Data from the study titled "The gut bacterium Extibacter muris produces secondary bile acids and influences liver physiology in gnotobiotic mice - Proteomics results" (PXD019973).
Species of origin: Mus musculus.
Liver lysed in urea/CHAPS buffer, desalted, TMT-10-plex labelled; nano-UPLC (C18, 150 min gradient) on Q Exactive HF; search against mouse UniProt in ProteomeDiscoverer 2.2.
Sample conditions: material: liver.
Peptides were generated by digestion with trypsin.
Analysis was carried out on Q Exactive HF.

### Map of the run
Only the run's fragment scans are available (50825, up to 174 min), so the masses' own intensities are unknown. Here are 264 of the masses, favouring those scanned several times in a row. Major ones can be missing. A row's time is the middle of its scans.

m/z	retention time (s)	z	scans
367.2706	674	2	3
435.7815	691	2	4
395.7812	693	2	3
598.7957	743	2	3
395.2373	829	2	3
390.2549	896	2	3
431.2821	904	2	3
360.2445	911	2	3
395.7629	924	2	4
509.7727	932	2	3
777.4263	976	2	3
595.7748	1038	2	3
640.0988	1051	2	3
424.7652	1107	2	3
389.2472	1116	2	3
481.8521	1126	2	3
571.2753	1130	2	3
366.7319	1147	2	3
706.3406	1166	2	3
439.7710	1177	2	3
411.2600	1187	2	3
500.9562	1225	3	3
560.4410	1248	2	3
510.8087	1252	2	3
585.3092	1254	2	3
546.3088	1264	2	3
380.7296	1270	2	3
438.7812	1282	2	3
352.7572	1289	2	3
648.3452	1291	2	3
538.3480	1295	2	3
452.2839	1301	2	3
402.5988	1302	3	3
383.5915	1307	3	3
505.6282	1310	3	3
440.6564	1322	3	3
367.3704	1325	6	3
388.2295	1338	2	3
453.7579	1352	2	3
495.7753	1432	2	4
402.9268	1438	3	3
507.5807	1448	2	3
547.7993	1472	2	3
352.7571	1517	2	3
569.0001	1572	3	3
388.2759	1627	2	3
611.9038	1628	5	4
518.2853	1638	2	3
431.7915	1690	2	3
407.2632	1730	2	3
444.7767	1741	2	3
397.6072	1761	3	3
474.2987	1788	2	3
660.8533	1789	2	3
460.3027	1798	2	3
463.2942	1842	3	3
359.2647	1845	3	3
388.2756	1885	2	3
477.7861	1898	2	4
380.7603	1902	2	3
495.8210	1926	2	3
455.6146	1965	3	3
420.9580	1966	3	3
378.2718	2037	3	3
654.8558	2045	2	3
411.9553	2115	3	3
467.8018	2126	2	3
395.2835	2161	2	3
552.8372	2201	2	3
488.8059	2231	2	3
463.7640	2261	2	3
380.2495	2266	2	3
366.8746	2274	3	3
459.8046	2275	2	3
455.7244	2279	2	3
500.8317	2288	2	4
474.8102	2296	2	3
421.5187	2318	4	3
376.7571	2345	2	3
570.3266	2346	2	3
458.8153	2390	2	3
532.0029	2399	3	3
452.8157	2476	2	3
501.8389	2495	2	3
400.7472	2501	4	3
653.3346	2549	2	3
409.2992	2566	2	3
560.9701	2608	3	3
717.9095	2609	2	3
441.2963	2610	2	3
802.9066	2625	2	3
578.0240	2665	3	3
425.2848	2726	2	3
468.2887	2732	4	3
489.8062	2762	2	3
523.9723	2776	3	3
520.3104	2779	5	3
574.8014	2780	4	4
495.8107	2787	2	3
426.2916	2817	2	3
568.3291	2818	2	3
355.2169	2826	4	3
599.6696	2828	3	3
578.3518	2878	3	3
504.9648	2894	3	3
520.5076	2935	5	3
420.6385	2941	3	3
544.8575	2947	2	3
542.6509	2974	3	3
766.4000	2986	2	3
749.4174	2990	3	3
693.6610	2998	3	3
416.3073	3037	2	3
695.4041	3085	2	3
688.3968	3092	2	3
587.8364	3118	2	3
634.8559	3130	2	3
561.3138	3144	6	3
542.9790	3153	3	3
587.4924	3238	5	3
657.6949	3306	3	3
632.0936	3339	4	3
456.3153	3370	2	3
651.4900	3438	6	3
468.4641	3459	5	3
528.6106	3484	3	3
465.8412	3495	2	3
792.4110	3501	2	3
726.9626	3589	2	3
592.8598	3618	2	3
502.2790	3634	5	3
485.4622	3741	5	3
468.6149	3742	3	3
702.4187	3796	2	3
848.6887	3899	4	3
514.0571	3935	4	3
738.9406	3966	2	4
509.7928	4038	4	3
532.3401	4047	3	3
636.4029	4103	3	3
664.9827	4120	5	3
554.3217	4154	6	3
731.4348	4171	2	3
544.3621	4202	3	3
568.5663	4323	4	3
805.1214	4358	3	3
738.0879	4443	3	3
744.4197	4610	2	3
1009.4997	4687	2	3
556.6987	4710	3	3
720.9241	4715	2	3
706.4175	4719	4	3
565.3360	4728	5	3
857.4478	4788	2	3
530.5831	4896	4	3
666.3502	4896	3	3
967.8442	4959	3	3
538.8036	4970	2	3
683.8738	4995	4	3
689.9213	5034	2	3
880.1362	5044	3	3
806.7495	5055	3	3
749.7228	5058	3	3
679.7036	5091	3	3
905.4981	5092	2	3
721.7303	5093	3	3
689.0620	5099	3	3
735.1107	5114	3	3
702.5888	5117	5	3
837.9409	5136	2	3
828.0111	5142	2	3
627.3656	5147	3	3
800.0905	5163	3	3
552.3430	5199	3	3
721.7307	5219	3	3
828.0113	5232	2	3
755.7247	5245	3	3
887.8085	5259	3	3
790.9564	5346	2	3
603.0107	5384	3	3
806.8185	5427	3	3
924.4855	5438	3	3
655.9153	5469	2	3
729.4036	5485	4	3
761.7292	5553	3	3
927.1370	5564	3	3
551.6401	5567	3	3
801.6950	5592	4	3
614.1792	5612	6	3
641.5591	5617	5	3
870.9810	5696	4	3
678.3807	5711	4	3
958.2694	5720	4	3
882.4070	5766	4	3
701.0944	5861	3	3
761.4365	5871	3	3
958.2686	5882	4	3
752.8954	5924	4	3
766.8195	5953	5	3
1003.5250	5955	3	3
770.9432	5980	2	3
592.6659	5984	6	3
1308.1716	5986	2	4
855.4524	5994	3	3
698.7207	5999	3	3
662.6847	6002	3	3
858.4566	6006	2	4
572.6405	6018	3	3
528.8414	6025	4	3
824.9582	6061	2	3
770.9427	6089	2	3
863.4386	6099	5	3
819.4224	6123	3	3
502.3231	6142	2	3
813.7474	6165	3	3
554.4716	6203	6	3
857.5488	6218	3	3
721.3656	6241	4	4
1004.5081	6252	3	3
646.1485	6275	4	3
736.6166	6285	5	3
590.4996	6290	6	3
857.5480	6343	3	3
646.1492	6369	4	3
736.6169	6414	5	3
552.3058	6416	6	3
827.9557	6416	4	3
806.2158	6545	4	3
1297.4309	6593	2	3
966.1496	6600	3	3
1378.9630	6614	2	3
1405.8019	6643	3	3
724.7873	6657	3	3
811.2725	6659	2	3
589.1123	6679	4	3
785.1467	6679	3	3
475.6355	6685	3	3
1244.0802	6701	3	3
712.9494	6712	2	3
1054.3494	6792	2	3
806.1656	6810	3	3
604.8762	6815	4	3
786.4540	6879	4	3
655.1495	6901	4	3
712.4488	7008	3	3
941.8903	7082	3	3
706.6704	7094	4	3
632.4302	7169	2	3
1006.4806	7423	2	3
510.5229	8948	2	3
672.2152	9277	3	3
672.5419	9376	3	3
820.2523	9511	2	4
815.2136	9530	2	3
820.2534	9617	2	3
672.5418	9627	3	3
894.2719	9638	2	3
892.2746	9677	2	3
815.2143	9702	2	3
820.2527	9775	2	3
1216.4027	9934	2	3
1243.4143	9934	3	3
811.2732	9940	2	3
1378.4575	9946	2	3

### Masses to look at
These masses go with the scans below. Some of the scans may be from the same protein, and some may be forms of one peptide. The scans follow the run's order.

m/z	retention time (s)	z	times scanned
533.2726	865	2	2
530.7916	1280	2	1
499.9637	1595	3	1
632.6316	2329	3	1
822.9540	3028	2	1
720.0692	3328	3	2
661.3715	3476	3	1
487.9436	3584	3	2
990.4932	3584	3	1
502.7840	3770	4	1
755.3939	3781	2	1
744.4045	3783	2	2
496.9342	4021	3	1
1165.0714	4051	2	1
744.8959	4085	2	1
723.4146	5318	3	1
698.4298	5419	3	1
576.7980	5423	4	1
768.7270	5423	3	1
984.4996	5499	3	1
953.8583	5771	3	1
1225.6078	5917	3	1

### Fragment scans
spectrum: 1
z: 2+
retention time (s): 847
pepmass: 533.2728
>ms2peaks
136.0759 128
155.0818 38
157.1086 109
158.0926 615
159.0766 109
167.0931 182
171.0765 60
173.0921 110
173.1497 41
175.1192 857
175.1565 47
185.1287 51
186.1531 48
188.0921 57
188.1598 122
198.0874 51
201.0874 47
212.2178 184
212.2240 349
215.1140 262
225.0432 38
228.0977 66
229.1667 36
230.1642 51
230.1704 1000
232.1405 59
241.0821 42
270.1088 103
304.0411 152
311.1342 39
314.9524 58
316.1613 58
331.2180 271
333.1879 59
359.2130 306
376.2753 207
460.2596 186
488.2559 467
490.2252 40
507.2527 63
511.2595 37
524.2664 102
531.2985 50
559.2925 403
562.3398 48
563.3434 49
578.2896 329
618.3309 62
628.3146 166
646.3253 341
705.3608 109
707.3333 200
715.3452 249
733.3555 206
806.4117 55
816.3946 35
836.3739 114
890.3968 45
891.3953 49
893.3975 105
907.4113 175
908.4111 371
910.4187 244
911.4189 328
Matched peaks:
y1 +R 175.1192
y2 +G 232.1405
y3 +T 333.1879
y5 +SS 507.2527
y6 +A 578.2896
y7 +E 707.3333
b1 +(tmt)-E 359.2130
b2 +E 488.2559
b3 +A 559.2925
b4 +S 646.3253
b5 +S 733.3555
y1-H2O 157.1086
y1-NH3 158.0926
y2-NH3 215.1140
y3-NH3 316.1613
y5-NH3 490.2252
b4-H2O 628.3146
b5-H2O 715.3452
b6-H2O 816.3946
a1 331.2180
a2 460.2596
a3 531.2985
a4 618.3309
a5 705.3608
parent-H2O^2+ 524.2664
AS internal 159.0766
EA-CO internal 173.0921
EA internal 201.0874
cleaved tag 230.1704
Peptide: (tmt)-EEASSTGR 99%
Protein: Major urinary protein 11 (Mup11, P04938) (or a close relative)

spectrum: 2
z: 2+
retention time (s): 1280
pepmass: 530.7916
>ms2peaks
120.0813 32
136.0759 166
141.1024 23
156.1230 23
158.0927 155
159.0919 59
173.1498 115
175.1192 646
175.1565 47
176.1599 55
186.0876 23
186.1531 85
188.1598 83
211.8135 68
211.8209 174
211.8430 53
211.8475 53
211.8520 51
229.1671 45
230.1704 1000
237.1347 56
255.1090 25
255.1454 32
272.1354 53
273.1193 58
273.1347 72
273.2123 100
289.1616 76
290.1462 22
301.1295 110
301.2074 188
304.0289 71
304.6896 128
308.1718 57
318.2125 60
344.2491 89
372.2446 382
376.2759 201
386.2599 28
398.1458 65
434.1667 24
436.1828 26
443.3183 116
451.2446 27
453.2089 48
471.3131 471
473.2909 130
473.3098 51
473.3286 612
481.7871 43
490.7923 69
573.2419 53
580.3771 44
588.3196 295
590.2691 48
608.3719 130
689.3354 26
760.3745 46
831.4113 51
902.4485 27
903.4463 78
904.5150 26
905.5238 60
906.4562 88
Matched peaks:
y1 +R 175.1192
y2 +D 290.1462
y3 +Y 453.2089
y4 +H 590.2691
y5 +V 689.3354
y6 +A 760.3745
b1 +(tmt)-A 301.2074
b2 +A 372.2446
b3 +V 471.3131
b4 +H 608.3719
b4^2+ 304.6896
y1-NH3 158.0927
y2-H2O 272.1354
y2-NH3 273.1193
y3-NH3 436.1828
y4-NH3 573.2419
a1 273.2123
a2 344.2491
a3 443.3183
a4 580.3771
AVH internal 308.1718
Y immonium 136.0759
cleaved tag 230.1704
Peptide: (tmt)-AAVHYDR 99%
Protein: THO complex subunit 4 (Alyref, O08583)

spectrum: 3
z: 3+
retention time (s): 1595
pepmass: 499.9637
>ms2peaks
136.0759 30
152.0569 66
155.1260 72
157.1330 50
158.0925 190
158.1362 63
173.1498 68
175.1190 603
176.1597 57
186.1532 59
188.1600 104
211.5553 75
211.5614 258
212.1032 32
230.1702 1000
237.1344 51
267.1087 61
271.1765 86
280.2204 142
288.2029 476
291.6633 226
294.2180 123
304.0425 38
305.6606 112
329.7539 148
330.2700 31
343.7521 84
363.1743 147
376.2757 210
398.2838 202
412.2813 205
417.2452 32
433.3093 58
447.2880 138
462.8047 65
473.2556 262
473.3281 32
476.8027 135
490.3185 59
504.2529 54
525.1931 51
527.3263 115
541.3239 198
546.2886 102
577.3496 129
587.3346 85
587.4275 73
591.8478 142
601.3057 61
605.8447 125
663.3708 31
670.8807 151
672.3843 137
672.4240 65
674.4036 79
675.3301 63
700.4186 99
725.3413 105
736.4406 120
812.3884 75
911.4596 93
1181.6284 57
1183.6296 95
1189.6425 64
Matched peaks:
y1 +R 175.1190
y2 +I 288.2029
y3 +E 417.2452
y4 +E 546.2886
y5 +E 675.3301
y6 +H 812.3884
y7 +V 911.4596
b1 +(tmt)-K(tmt) 587.4275
b1^2+ 294.2180
b2^2+ +V 343.7521
b3^2+ +H 412.2813
b4^2+ +E 476.8027
b5^2+ +E 541.3239
b6^2+ +E 605.8447
y1-NH3 158.0925
y2-NH3 271.1765
HEEE internal 525.1931
cleaved tag 230.1702
Peptide: (tmt)-K(tmt)VHEEEIR 99%
Protein: Desmin (Des, P31001)

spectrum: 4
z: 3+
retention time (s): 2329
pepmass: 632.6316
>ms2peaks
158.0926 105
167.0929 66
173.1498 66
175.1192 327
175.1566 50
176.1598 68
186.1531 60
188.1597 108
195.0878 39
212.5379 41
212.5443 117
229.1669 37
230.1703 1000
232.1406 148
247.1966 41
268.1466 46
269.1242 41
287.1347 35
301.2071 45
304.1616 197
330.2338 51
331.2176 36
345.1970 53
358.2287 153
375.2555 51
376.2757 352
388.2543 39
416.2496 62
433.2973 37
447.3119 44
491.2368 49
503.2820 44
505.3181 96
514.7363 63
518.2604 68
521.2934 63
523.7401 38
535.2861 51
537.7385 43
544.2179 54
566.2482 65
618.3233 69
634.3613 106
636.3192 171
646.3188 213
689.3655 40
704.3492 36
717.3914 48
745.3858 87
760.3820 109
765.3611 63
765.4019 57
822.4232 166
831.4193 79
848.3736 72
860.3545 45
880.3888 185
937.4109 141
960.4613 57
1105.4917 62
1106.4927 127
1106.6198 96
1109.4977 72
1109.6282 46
Matched peaks:
y1 +K(tmt) 376.2757
y2 +E 505.3181
y3 +E 634.3613
y4 +M 765.4019
y5 +G 822.4232
b1 +(tmt)-Q 358.2287
b2 +Y 521.2934
b3 +D 636.3192
b4 +E 765.3611
b5 +D 880.3888
b6 +G 937.4109
b7^2+ +H 537.7385
b8^2+ +G 566.2482
b2-H2O 503.2820
a1 330.2338
cleaved tag 230.1703
Peptide: (tmt)-QYDEDGHGMEEK(tmt) 99%
Protein: Kinesin light chain 4 (Klc4, Q9DBS5)

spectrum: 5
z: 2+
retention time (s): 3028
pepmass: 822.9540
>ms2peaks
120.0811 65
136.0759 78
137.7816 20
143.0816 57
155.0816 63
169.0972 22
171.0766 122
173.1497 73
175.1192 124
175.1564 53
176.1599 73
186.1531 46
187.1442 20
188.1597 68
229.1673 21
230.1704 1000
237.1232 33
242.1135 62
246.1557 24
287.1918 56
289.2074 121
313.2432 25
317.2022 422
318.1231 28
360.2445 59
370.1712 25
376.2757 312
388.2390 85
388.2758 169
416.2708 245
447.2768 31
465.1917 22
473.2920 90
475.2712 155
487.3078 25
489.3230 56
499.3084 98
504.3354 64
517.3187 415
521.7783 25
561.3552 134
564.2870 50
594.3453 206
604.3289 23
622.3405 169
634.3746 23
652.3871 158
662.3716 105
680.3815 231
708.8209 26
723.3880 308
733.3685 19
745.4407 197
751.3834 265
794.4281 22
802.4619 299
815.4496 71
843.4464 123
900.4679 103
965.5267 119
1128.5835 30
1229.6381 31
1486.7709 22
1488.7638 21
Matched peaks:
y1 +K(tmt) 376.2757
y2 +Q 504.3354
y3 +G 561.3552
y5 +PS 745.4407
y6 +G 802.4619
y7 +Y 965.5267
y8 +Y 1128.5835
y9 +T 1229.6381
b1 +(tmt)-S 317.2022
b2 +V 416.2708
b3 +T 517.3187
b4 +Y 680.3815
b5 +Y 843.4464
b6 +G 900.4679
y2-NH3 487.3078
b3-H2O 499.3084
b4-H2O 662.3716
a1 289.2074
a2 388.2758
a3 489.3230
a4 652.3871
a5 815.4496
GP internal 155.0816
GPS internal 242.1135
PSGQ internal 370.1712
Y immonium 136.0759
cleaved tag 230.1704
Peptide: (tmt)-SVTYYGPSGQK(tmt) 99%
Protein: CD166 antigen (Alcam, Q61490)

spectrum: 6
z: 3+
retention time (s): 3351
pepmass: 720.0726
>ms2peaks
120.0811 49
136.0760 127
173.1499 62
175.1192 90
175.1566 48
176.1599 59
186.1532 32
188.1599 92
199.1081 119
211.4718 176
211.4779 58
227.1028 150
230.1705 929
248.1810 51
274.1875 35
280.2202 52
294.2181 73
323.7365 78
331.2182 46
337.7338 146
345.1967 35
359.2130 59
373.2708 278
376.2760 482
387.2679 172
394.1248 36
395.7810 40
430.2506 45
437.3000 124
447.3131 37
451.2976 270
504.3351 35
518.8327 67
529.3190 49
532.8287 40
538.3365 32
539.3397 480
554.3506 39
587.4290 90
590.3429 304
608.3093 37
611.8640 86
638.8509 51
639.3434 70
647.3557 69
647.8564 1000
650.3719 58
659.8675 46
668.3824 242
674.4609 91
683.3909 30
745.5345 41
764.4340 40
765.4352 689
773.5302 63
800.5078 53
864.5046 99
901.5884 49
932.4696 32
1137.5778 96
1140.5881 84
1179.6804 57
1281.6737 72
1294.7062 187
Matched peaks:
y1 +K(tmt) 376.2760
y2 +Y 539.3397
y3 +E 668.3824
y4 +P 765.4352
y5 +V 864.5046
b1 +(tmt)-K(tmt) 587.4290
b1^2+ 294.2181
b2 +S 674.4609
b2^2+ 337.7338
b3 +V 773.5302
b3^2+ 387.2679
b4 +Q 901.5884
b4^2+ 451.2976
b5^2+ +Y 532.8287
b6 +D 1179.6804
b6^2+ 590.3429
b7 +D 1294.7062
b7^2+ 647.8564
y3-H2O 650.3719
b7-H2O^2+ 638.8509
b7-NH3^2+ 639.3434
a3 745.5345
PE-CO internal 199.1081
PE internal 227.1028
YDD internal 394.1248
Y immonium 136.0760
cleaved tag 230.1705
Peptide: (tmt)-K(tmt)SVQYDDVPEYK(tmt) 99%
Protein: CD166 antigen (Alcam, Q61490)

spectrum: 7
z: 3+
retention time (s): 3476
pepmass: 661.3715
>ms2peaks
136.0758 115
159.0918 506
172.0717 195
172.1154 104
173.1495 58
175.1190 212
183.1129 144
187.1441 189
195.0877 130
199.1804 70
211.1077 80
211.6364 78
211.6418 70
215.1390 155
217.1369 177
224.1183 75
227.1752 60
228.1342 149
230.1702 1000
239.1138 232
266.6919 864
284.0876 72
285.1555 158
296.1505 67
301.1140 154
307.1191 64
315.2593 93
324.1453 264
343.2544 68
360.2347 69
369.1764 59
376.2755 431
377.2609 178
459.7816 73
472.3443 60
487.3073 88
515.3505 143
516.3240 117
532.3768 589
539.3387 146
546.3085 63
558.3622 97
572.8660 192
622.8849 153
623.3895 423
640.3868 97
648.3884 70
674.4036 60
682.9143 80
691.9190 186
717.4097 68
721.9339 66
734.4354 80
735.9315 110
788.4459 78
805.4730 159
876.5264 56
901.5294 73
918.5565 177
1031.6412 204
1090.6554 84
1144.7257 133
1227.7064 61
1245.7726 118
Matched peaks:
y1 +R 175.1190
y2 +K(tmt) 532.3768
y2^2+ 266.6919
y4 +SD 734.4354
y5 +A 805.4730
y6 +L 918.5565
y6^2+ 459.7816
y7 +I 1031.6412
y7^2+ 516.3240
y8 +I 1144.7257
y8^2+ 572.8660
y9 +T 1245.7726
y9^2+ 623.3895
y10^2+ +H 691.9190
b2 +IN 228.1342
b3 +G 285.1555
y2-NH3 515.3505
y4-NH3 717.4097
y5-NH3 788.4459
y6-NH3 901.5294
y10-H2O^2+ 682.9143
b2-NH3 211.1077
NG internal 172.0717
TI-CO internal 187.1441
II-CO internal 199.1804
TI internal 215.1390
II internal 227.1752
HT internal 239.1138
WH-CO internal 296.1505
NGE internal 301.1140
WH internal 324.1453
W immonium 159.0918
cleaved tag 230.1702
Peptide: INGEWHTIILASDK(tmt)R 99%
Protein: Major urinary protein 11 (Mup11, P04938) (or a close relative)

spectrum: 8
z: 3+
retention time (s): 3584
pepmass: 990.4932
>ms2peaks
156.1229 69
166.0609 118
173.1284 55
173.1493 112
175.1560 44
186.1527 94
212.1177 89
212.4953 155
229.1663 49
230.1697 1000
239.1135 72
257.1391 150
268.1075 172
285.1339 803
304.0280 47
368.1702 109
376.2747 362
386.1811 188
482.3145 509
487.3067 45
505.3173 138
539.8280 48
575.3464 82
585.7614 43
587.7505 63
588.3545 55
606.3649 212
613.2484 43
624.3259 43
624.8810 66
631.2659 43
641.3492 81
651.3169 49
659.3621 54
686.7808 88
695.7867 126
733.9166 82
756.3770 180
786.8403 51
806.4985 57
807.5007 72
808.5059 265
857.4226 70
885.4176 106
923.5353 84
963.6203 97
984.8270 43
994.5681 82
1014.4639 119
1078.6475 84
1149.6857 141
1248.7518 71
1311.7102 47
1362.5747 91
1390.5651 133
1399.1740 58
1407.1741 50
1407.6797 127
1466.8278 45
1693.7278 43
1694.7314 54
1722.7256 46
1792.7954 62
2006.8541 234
Matched peaks:
y1 +K(tmt) 376.2747
y2 +E 505.3173
y3 +T 606.3649
y4 +K(tmt) 963.6203
y4^2+ 482.3145
y5 +D 1078.6475
y5^2+ 539.8280
y6 +A 1149.6857
y6^2+ 575.3464
y7 +V 1248.7518
y7^2+ 624.8810
y9 +SM 1466.8278
y9^2+ 733.9166
b2 +FH 285.1339
b3 +T 386.1811
b5 +VR 641.3492
b6 +D 756.3770
b7 +E 885.4176
b8 +E 1014.4639
b9^2+ +C(cam) 587.7505
b10^2+ +S 631.2659
b11 +E 1390.5651
b11^2+ 695.7867
b17 2006.8541
y2-H2O 487.3067
y3-H2O 588.3545
b3-H2O 368.1702
b5-NH3 624.3259
b11-H2O^2+ 686.7808
b13-H2O^2+ 786.8403
a2 257.1391
a7 857.4226
a11 1362.5747
parent-NH3^3+ 984.8270
HT internal 239.1135
cleaved tag 230.1697
Peptide: FHTVRDEEC(cam)SELSMVADK(tmt)TEK(tmt) 99%
Protein: Major urinary protein 11 (Mup11, P04938) (or a close relative)

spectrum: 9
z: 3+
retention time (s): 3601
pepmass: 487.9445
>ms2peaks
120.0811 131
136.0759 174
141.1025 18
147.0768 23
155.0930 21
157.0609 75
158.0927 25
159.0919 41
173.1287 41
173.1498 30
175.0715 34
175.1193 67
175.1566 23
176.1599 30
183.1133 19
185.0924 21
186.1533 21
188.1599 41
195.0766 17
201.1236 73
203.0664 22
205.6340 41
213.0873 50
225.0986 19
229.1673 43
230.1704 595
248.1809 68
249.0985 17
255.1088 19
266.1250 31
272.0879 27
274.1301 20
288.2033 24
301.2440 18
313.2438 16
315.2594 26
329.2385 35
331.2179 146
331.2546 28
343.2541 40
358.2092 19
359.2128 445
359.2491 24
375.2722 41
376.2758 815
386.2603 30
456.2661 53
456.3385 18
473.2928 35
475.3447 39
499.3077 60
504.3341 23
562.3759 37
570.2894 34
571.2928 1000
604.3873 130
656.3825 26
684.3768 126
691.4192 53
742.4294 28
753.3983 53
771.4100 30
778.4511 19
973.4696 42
Matched peaks:
y1 +K(tmt) 376.2758
y3 +DI 604.3873
y4 +S 691.4192
y5 +S 778.4511
b1 +(tmt)-E 359.2128
b2 +P 456.2661
b3 +D 571.2928
b4 +L 684.3768
b5 +S 771.4100
b7 +SD 973.4696
y1-NH3 359.2491
b5-H2O 753.3983
a1 331.2179
a4 656.3825
SS-CO internal 147.0768
SS-H2O internal 157.0609
LS-CO internal 173.1287
SS internal 175.0715
LS-H2O internal 183.1133
PD-CO internal 185.0924
LS internal 201.1236
SD internal 203.0664
PD internal 213.0873
cleaved tag 230.1704
Peptide: (tmt)-EPDLSSDIK(tmt) 99%
Protein: Major urinary protein 11 (Mup11, P04938) (or a close relative)

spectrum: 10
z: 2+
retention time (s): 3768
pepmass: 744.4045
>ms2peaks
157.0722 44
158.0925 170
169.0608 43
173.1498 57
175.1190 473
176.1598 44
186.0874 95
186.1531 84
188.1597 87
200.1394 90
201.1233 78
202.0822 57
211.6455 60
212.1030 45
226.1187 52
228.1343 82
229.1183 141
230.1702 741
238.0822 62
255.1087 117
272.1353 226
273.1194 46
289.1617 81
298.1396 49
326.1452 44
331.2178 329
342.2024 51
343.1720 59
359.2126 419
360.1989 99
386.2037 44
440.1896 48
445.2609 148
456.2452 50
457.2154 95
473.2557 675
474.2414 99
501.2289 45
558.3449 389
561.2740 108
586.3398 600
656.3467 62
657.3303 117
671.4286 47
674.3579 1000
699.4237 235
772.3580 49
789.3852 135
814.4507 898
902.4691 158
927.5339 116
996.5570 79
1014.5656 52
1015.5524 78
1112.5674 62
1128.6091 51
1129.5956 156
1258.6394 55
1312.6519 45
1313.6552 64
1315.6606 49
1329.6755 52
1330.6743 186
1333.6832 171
Matched peaks:
y1 +R 175.1190
y2 +N 289.1617
y3 +A 360.1989
y4 +N 474.2414
y5 +S 561.2740
y6 +L 674.3579
y7 +D 789.3852
y8 +I 902.4691
y9 +I 1015.5524
y10 +N 1129.5956
b1 +(tmt)-E 359.2126
b2 +N 473.2557
b3 +I 586.3398
b4 +I 699.4237
b5 +D 814.4507
b6 +L 927.5339
b7 +S 1014.5656
b8 +N 1128.6091
y1-NH3 158.0925
y2-NH3 272.1353
y3-NH3 343.1720
y4-NH3 457.2154
y6-H2O 656.3467
y6-NH3 657.3303
y7-NH3 772.3580
y10-NH3 1112.5674
b7-H2O 996.5570
a1 331.2178
a2 445.2609
a3 558.3449
a4 671.4286
NA internal 186.0874
NI-CO internal 200.1394
LS internal 201.1233
SN internal 202.0822
NI internal 228.1343
ID internal 229.1183
SNA-H2O internal 255.1087
SNA internal 273.1194
IID internal 342.2024
LSNA internal 386.2037
NIID internal 456.2452
cleaved tag 230.1702
Peptide: (tmt)-ENIIDLSNANR 99%
Protein: Major urinary protein 11 (Mup11, P04938) (or a close relative)

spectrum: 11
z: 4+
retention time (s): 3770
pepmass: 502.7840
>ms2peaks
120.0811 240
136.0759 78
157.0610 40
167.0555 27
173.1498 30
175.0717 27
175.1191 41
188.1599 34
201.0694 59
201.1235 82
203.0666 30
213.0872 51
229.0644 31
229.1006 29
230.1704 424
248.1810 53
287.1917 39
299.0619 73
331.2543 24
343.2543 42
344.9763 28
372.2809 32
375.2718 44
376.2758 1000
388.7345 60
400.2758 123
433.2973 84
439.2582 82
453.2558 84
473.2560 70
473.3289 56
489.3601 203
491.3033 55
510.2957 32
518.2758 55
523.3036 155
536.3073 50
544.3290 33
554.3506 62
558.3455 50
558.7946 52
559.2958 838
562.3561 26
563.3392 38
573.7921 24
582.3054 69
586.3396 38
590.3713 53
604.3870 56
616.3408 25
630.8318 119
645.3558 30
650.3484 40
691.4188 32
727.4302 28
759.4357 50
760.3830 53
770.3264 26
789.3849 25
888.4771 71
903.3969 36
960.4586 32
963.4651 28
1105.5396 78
Compared with scan 9, this peptide measures about 546.30 Da heavier. Recurring here: that scan's y1, y3 and y4.
Matched peaks:
y1 +K(tmt) 376.2758
y2 +I 489.3601
y3 +D 604.3870
y4 +S 691.4188
b1 +(tmt)-G 287.1917
b2 +L 400.2758
b3 +Y 563.3392
b5^2+ +GR 388.7345
b6^2+ +E 453.2558
b8^2+ +PD 559.2958
b12^2+ 760.3830
b5-NH3 759.4357
b6-NH3 888.4771
b10-H2O^2+ 650.3484
a2 372.2809
SS-H2O internal 157.0610
SS internal 175.0717
LS internal 201.1235
SD internal 203.0666
PD internal 213.0872
Y immonium 136.0759
cleaved tag 230.1704
Peptide: (tmt)-GLYGREPDLSSDIK(tmt) 99%
Protein: Major urinary protein 11 (Mup11, P04938) (or a close relative)

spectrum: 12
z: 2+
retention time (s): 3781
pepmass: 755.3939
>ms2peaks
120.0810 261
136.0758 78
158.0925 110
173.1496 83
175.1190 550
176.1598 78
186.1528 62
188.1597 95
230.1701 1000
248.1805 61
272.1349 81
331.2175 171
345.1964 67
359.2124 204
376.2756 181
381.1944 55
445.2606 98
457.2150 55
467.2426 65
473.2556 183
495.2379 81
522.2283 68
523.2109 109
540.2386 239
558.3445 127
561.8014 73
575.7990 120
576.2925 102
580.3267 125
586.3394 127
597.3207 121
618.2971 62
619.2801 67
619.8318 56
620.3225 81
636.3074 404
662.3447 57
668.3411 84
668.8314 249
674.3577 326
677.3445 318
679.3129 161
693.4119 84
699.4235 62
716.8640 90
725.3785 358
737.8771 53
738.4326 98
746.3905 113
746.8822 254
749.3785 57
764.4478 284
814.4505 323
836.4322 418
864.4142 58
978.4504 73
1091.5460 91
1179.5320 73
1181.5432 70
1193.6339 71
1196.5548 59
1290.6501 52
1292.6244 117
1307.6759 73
Relative to scan 10, this peptide measures about 21.98 Da heavier. Shared peaks include that scan's b1, b2, b3, b4, y1 and y6. Shifted by that mass: scan 10's b5 to 836.4322.
Matched peaks:
y1 +R 175.1190
y6 674.3577
y10^2+ 576.2925
b1 +(tmt)-E 359.2124
b2 +N 473.2556
b3 +I 586.3394
b4 +I 699.4235
b5 +D(na) 836.4322
y1-NH3 158.0925
y2-NH3 272.1349
y4-NH3 457.2150
a1 331.2175
a2 445.2606
a3 558.3445
parent-H2O^2+ 746.3905
parent-NH3^2+ 746.8822
cleaved tag 230.1701
Peptide: (tmt)-ENIIDLSNANR with a sodium ion in place of a proton (+21.982 Da) (unlocalised) 90%
Protein: Major urinary protein 11 (Mup11, P04938) (or a close relative)

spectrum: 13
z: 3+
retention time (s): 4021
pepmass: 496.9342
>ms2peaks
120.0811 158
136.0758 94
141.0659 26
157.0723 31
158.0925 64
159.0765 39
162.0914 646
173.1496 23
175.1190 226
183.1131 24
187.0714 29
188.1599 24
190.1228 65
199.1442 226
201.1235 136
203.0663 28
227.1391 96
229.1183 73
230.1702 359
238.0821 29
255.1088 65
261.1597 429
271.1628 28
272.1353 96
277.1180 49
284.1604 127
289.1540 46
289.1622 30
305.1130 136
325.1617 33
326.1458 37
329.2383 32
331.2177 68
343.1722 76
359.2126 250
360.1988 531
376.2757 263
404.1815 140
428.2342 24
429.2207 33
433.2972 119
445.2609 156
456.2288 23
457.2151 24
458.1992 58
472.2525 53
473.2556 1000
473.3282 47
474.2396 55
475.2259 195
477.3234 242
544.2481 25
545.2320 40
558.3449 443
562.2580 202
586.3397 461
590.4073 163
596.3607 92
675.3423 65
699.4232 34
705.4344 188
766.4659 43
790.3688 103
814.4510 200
Against scan 10, this peptide measures about 0.99 Da heavier. Recurring here: scan 10's b1, b2, b3, b4, b5, y1, y2 and y3. Shifted by that mass: scan 10's y4 to 475.2259, y5 to 562.2580, y6 to 675.3423, y7 to 790.3688.
Matched peaks:
y1 +R 175.1190
y2 +N 289.1622
y3 +A 360.1988
y4 +N(deam) 475.2259
y5 +S 562.2580
y6 +L 675.3423
y7 +D 790.3688
b1 +(tmt)-E 359.2126
b2 +N 473.2556
b3 +I 586.3397
b4 +I 699.4232
b5 +D 814.4510
y1-NH3 158.0925
y2-NH3 272.1353
y3-NH3 343.1722
y4-H2O 457.2151
y4-NH3 458.1992
y5-H2O 544.2481
y5-NH3 545.2320
b2-NH3 456.2288
a1 331.2177
a2 445.2609
a3 558.3449
N(deam)A-CO internal 159.0765
LS-H2O internal 183.1131
N(deam)A internal 187.0714
LS internal 201.1235
SN(deam) internal 203.0663
ID internal 229.1183
cleaved tag 230.1702
Peptide: (tmt)-ENIIDLSN(deam)ANR 99%
Protein: Major urinary protein 11 (Mup11, P04938) (or a close relative)

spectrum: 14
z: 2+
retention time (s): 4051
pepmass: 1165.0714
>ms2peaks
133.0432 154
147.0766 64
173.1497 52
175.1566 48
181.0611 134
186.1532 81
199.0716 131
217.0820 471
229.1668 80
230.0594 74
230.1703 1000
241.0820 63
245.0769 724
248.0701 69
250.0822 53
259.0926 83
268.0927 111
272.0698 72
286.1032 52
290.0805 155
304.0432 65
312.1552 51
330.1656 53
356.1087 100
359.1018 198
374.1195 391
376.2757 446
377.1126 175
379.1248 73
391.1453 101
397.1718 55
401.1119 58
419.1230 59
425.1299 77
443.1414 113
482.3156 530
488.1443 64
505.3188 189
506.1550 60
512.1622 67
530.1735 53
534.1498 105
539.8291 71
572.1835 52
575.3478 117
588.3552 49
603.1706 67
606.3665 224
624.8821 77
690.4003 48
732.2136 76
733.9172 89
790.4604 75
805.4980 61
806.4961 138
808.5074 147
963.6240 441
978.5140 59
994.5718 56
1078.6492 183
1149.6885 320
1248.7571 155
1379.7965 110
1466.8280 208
Compared with scan 8, this peptide measures about 640.33 Da lighter. The peaks in common include scan 8's y2, y3, y4, y5, y6, y7, y9 and y9^2+.
Matched peaks:
y1 +K(tmt) 376.2757
y2 +E 505.3188
y3 +T 606.3665
y4 +K(tmt) 963.6240
y5 +D 1078.6492
y6 +A 1149.6885
y7 +V 1248.7571
y8 +M 1379.7965
y8^2+ 690.4003
y9 +S 1466.8280
y9^2+ 733.9172
y10^2+ +L 790.4604
y13^2+ +C(cam)SE 978.5140
b2 +DE 245.0769
b3 +E 374.1195
b4 +C(cam) 534.1498
y3-H2O 588.3552
b3-H2O 356.1087
b5-H2O 603.1706
b6-H2O 732.2136
a2 217.0820
a4 506.1550
C(cam)S-H2O internal 230.0594
EE-H2O internal 241.0820
C(cam)S internal 248.0701
EE internal 259.0926
EC(cam)-H2O internal 272.0698
EC(cam) internal 290.0805
SEL-H2O internal 312.1552
SEL internal 330.1656
EC(cam)S-H2O internal 359.1018
EC(cam)S internal 377.1126
EEC(cam)-H2O internal 401.1119
EEC(cam) internal 419.1230
C(cam) immonium 133.0432
cleaved tag 230.1703
Peptide: DEEC(cam)SELSMVADK(tmt)TEK(tmt) 99%
Protein: Major urinary protein 11 (Mup11, P04938) (or a close relative)

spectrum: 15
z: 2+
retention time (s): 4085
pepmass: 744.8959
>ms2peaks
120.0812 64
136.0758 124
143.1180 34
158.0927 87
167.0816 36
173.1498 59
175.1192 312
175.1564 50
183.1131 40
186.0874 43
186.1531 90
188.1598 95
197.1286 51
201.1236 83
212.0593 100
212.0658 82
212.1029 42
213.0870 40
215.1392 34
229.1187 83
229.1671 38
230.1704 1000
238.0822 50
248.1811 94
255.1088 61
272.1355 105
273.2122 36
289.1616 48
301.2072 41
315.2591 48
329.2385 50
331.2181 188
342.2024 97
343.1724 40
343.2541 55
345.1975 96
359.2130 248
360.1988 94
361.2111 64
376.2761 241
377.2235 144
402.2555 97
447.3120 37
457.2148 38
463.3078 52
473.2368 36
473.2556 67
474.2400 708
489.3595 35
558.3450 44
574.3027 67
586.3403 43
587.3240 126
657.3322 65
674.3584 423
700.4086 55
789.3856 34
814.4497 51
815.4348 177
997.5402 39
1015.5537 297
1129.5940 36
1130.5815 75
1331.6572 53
The same neutral mass as scan 13, in a different charge state. A modification may sit on another residue here, which would move the fragments between the two sites. Recurring here: that scan's b1, y1, y2 and y3.
Matched peaks:
y1 +R 175.1192
y2 +N 289.1616
y3 +A 360.1988
y6 +LSN 674.3584
y7 +D 789.3856
y10 +N(deam)II 1130.5815
b1 +(tmt)-E 359.2130
b2 +N(deam) 474.2400
b3 +I 587.3240
b4 +I 700.4086
b5 +D 815.4348
b7 +LS 1015.5537
b8 +N 1129.5940
y1-NH3 158.0927
y2-NH3 272.1355
y3-NH3 343.1724
y6-NH3 657.3322
b2-NH3 457.2148
b7-H2O 997.5402
a1 331.2181
LS-H2O internal 183.1131
NA internal 186.0874
LS internal 201.1236
N(deam)I internal 229.1187
N(deam)II internal 342.2024
cleaved tag 230.1704
Peptide: (tmt)-EN(deam)IIDLSNANR 70% or something else 30%
Protein: Major urinary protein 11 (Mup11, P04938) (or a close relative), if the peptide is right

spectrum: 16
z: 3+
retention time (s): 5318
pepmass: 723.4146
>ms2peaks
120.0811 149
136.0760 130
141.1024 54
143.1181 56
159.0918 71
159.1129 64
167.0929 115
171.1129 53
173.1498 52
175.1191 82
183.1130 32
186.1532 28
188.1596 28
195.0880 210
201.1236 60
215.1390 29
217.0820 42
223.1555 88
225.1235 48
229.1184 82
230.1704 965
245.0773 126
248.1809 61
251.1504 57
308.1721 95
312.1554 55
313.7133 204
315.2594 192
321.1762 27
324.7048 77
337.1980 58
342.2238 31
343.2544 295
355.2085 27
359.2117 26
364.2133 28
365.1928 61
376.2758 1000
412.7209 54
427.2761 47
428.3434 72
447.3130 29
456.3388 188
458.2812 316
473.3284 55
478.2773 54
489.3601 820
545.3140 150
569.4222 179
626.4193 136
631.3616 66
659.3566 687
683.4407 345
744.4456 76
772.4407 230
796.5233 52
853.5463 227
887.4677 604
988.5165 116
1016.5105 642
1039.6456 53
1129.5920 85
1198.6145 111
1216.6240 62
Matched peaks:
y1 +K(tmt) 376.2758
y2 +L 489.3601
y3 +H 626.4193
y3^2+ 313.7133
y4 +G 683.4407
y4^2+ 342.2238
y5 +L 796.5233
y6 +G 853.5463
y6^2+ 427.2761
y8 +SV 1039.6456
b1 +(tmt)-I 343.2544
b2 +D 458.2812
b3 +S 545.3140
b4 +N 659.3566
b5 +L 772.4407
b6 +D 887.4677
b7 +E 1016.5105
b8 +L 1129.5920
b9 +S 1216.6240
b9-H2O 1198.6145
a1 315.2594
a4 631.3616
a5 744.4456
a7 988.5165
GL-CO internal 143.1181
GH-CO internal 167.0929
GL internal 171.1129
LS-H2O internal 183.1130
GH internal 195.0880
LS internal 201.1236
DE-CO internal 217.0820
HL-CO internal 223.1555
LD internal 229.1184
DE internal 245.0773
HL internal 251.1504
LGH internal 308.1721
GLGH internal 365.1928
cleaved tag 230.1704
Peptide: (tmt)-IDSNLDELSVGLGHLK(tmt) 99%
Protein: Synaptosomal-associated protein 29 (Snap29, Q9ERB0)

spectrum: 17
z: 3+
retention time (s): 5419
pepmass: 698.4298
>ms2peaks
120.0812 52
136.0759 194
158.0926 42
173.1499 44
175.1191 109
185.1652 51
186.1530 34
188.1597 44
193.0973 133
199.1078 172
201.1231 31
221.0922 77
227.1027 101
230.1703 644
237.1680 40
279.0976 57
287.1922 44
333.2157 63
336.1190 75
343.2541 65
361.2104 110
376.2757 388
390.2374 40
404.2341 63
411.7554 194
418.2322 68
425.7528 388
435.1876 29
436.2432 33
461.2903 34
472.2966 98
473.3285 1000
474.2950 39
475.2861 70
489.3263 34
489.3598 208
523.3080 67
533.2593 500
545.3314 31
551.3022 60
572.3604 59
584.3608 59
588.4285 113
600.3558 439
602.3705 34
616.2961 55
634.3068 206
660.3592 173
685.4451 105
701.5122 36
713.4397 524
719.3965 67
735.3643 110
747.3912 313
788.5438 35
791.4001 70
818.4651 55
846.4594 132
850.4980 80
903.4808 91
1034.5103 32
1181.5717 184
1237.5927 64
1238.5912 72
Matched peaks:
y1 +K(tmt) 376.2757
y2 +L 489.3598
y3 +V 588.4285
y4 +L 701.5122
y5 +S 788.5438
b1 +(tmt)-L 343.2541
b2 +E 472.2966
b3 +Q 600.3558
b4 +I 713.4397
b5 +H 850.4980
b5^2+ 425.7528
b6^2+ +V 475.2861
a3 572.3604
a4 685.4451
cleaved tag 230.1703
Peptide: (tmt)-LEQIHVLENSLVLK(tmt) 99%
Protein: Major urinary protein 11 (Mup11, P04938) (or a close relative)

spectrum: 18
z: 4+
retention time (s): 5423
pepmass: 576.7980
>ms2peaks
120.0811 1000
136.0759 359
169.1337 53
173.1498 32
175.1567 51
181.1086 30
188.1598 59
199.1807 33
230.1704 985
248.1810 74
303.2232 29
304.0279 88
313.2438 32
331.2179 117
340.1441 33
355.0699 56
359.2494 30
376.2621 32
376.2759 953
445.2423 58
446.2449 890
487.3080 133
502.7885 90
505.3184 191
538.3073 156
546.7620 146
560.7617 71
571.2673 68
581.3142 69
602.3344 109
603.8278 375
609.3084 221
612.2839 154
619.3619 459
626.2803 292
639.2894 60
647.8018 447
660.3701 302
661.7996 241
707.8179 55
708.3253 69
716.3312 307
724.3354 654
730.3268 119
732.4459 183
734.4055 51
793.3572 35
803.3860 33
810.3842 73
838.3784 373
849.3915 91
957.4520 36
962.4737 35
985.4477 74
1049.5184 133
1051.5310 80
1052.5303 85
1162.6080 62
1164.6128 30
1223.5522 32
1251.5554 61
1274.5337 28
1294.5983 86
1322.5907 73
Matched peaks: no ion series assigned
Peptide: no confident match

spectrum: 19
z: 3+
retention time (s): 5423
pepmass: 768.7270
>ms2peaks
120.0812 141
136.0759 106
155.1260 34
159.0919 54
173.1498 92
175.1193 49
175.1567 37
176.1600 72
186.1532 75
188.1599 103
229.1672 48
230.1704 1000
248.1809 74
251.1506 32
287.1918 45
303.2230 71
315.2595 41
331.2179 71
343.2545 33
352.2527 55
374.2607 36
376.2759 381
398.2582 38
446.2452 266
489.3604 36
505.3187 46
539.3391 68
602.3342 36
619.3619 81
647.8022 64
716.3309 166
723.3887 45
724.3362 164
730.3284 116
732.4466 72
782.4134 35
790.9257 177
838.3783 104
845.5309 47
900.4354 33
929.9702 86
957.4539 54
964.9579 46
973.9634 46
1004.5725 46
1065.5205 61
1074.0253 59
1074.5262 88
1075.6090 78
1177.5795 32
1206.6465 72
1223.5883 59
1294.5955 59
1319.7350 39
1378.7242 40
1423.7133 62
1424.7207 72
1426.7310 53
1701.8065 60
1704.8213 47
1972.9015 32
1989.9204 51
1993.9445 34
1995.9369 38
Matched peaks: no ion series assigned
Peptide: no reliable match

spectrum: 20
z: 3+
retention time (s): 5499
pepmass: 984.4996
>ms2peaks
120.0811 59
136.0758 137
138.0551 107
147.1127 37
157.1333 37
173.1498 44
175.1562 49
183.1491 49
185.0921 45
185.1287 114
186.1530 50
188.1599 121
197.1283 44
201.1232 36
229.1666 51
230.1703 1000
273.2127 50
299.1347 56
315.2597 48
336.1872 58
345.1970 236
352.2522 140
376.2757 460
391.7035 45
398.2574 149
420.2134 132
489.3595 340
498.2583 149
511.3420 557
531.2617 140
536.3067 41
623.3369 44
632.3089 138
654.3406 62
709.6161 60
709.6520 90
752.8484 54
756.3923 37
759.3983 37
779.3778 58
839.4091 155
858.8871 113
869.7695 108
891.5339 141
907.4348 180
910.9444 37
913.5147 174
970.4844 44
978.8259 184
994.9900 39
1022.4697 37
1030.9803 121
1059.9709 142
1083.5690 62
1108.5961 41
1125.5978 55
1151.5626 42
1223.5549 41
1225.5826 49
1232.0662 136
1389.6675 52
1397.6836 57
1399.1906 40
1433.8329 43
Matched peaks:
y1 +K(tmt) 376.2757
y2 +I 489.3595
y6 891.5339
y8 +PD(na) 1125.5978
y21^3+ 869.7695
b1 +(tmt)-D 345.1970
b3 +GE 531.2617
b4 +T 632.3089
b5 +F 779.3778
b6 +Q 907.4348
b8 +LM 1151.5626
b16^2+ 1030.9803
b20^2+ 1232.0662
b16-NH3^2+ 1022.4697
b20-NH3^2+ 1223.5549
parent-NH3^3+ 978.8259
F immonium 120.0811
Y immonium 136.0758
cleaved tag 230.1703
Peptide: (tmt)-DGETFQLMGLYGREPDLSSDIK(tmt), carrying a sodium ion in place of a proton (+21.982 Da) at an undetermined site 40% or something else 60%
Protein: Major urinary protein 11 (Mup11, P04938) (or a close relative), if the peptide is right

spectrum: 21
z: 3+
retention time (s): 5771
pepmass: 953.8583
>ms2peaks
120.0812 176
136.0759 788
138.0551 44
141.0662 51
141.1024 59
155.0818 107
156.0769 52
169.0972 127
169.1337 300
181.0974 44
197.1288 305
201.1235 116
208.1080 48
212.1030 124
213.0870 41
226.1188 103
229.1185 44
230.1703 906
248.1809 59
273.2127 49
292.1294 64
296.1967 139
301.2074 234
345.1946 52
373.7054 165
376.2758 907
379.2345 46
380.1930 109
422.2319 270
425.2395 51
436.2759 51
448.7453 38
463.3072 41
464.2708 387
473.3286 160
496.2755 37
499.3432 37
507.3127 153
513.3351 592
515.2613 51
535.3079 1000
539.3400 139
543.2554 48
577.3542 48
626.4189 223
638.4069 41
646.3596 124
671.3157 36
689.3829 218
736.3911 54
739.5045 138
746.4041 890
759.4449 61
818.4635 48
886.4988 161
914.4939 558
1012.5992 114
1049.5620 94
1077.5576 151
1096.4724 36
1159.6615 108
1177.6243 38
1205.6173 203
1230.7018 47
Matched peaks:
y1 +K(tmt) 376.2758
y2 +H 513.3351
y3 +L 626.4189
y4 +I 739.5045
y7 +GTD 1012.5992
y8 +F 1159.6615
y9 +A 1230.7018
b1 +(tmt)-A 301.2074
b2 +Y 464.2708
b3 +A 535.3079
b5 +PG 689.3829
b6 +G 746.4041
b8 +PA 914.4939
b9 +Y 1077.5576
b10 +Q 1205.6173
a1 273.2127
a2 436.2759
a3 507.3127
a8 886.4988
a9 1049.5620
a10 1177.6243
AP-CO internal 141.1024
PG internal 155.0818
AP internal 169.0972
PV-CO internal 169.1337
PV internal 197.1288
VE-CO internal 201.1235
PGG internal 212.1030
QP internal 226.1188
VE internal 229.1185
YQ internal 292.1294
PVV internal 296.1967
PGGPA internal 380.1930
PVVE internal 425.2395
PVVEA internal 496.2755
PGGPAY internal 543.2554
F immonium 120.0812
Y immonium 136.0759
cleaved tag 230.1703
Peptide: (tmt)-AYAPGGPAYQPVVEAFGTDILHK(tmt) 90%
Protein: Bifunctional coenzyme A synthase (Coasy, Q9DBL7)

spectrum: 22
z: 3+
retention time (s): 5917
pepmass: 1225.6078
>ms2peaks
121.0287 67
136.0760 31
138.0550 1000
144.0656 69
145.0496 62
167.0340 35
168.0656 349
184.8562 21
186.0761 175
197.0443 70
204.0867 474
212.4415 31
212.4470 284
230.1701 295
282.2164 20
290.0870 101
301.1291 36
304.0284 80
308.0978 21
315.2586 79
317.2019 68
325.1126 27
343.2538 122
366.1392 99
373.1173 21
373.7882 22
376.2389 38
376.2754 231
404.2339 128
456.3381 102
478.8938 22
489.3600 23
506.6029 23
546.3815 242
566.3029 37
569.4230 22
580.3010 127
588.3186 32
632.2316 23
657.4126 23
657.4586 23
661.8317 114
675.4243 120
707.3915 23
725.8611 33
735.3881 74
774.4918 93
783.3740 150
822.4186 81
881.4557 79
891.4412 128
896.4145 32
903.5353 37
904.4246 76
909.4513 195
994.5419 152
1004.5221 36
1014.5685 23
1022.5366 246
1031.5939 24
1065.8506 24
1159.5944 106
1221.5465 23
Matched peaks:
y1 +K(tmt) 376.2754
y2 +L 489.3600
y3 +G 546.3815
y4 +E 675.4243
y5 +V 774.4918
y6 +E 903.5353
y7 +Q 1031.5939
b1 +(tmt)-S 317.2019
b2 +S 404.2339
b4 +PS 588.3186
b5 +F 735.3881
b6 +S 822.4186
b7 +S 909.4513
b8 +L 1022.5366
b9 +H 1159.5944
b9^2+ 580.3010
b10^2+ +Y 661.8317
b11^2+ +Q 725.8611
b12^2+ +D 783.3740
b15^2+ +AGN 904.4246
y4-H2O 657.4126
y7-NH3 1014.5685
b7-H2O 891.4412
b8-H2O 1004.5221
b20-H2O^2+ 1221.5465
a2 376.2389
a5 707.3915
a7 881.4557
a8 994.5419
Y immonium 136.0760
cleaved tag 230.1701
Peptide: (tmt)-SSPSFSSLHYQDAGNYVC(cam)ETALQEVEGLK(tmt) 99%
Protein: CD166 antigen (Alcam, Q61490)

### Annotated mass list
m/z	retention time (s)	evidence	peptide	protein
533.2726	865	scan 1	(tmt)-EEASSTGR	Mup11 (or a close relative)
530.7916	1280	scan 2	(tmt)-AAVHYDR	Alyref
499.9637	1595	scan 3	(tmt)-K(tmt)VHEEEIR	Des
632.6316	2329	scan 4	(tmt)-QYDEDGHGMEEK(tmt)	Klc4
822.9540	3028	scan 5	(tmt)-SVTYYGPSGQK(tmt)	Alcam
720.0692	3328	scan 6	(tmt)-K(tmt)SVQYDDVPEYK(tmt)	Alcam
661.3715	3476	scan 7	INGEWHTIILASDK(tmt)R	Mup11 (or a close relative)
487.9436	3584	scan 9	(tmt)-EPDLSSDIK(tmt)	Mup11 (or a close relative)
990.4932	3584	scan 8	FHTVRDEEC(cam)SELSMVADK(tmt)TEK(tmt)	Mup11 (or a close relative)
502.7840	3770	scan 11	(tmt)-GLYGREPDLSSDIK(tmt)	Mup11 (or a close relative)
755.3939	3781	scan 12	(tmt)-ENIIDLSNANR with a sodium ion in place of a proton (+21.982 Da); the site is not settled	Mup11 (or a close relative)
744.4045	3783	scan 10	(tmt)-ENIIDLSNANR	Mup11 (or a close relative)
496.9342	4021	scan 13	(tmt)-ENIIDLSN(deam)ANR	Mup11 (or a close relative)
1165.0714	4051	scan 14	DEEC(cam)SELSMVADK(tmt)TEK(tmt)	Mup11 (or a close relative)
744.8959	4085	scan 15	(tmt)-EN(deam)IIDLSNANR (uncertain)	Mup11 (or a close relative), if the peptide is right
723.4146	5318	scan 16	(tmt)-IDSNLDELSVGLGHLK(tmt)	Snap29
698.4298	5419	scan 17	(tmt)-LEQIHVLENSLVLK(tmt)	Mup11 (or a close relative)
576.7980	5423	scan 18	unlabelled	-
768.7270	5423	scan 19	unlabelled	-
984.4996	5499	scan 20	(tmt)-DGETFQLMGLYGREPDLSSDIK(tmt) with a sodium ion in place of a proton (+21.982 Da) (unlocalised) (only a guess)	Mup11 (or a close relative), if the peptide is right
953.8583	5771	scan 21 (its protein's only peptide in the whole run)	(tmt)-AYAPGGPAYQPVVEAFGTDILHK(tmt)	Coasy (rests on one peptide)
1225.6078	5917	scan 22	(tmt)-SSPSFSSLHYQDAGNYVC(cam)ETALQEVEGLK(tmt)	Alcam

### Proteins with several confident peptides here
- Scans 1, 7, 8, 9, 10, 11, 12, 13, 14 and 17: 8 peptides of Major urinary protein 11 (Mup11, P04938). These scans cover residues 20-27, 34-48, 61-95, 137-150 and 165-175 of its 181 residues. Each could also come from a close relative. Scans 15 and 20 may belong here too.
- Scans 5, 6 and 22: 3 peptides of CD166 antigen (Alcam, Q61490). These scans cover residues 76-87, 221-231 and 375-403 of its 583 residues.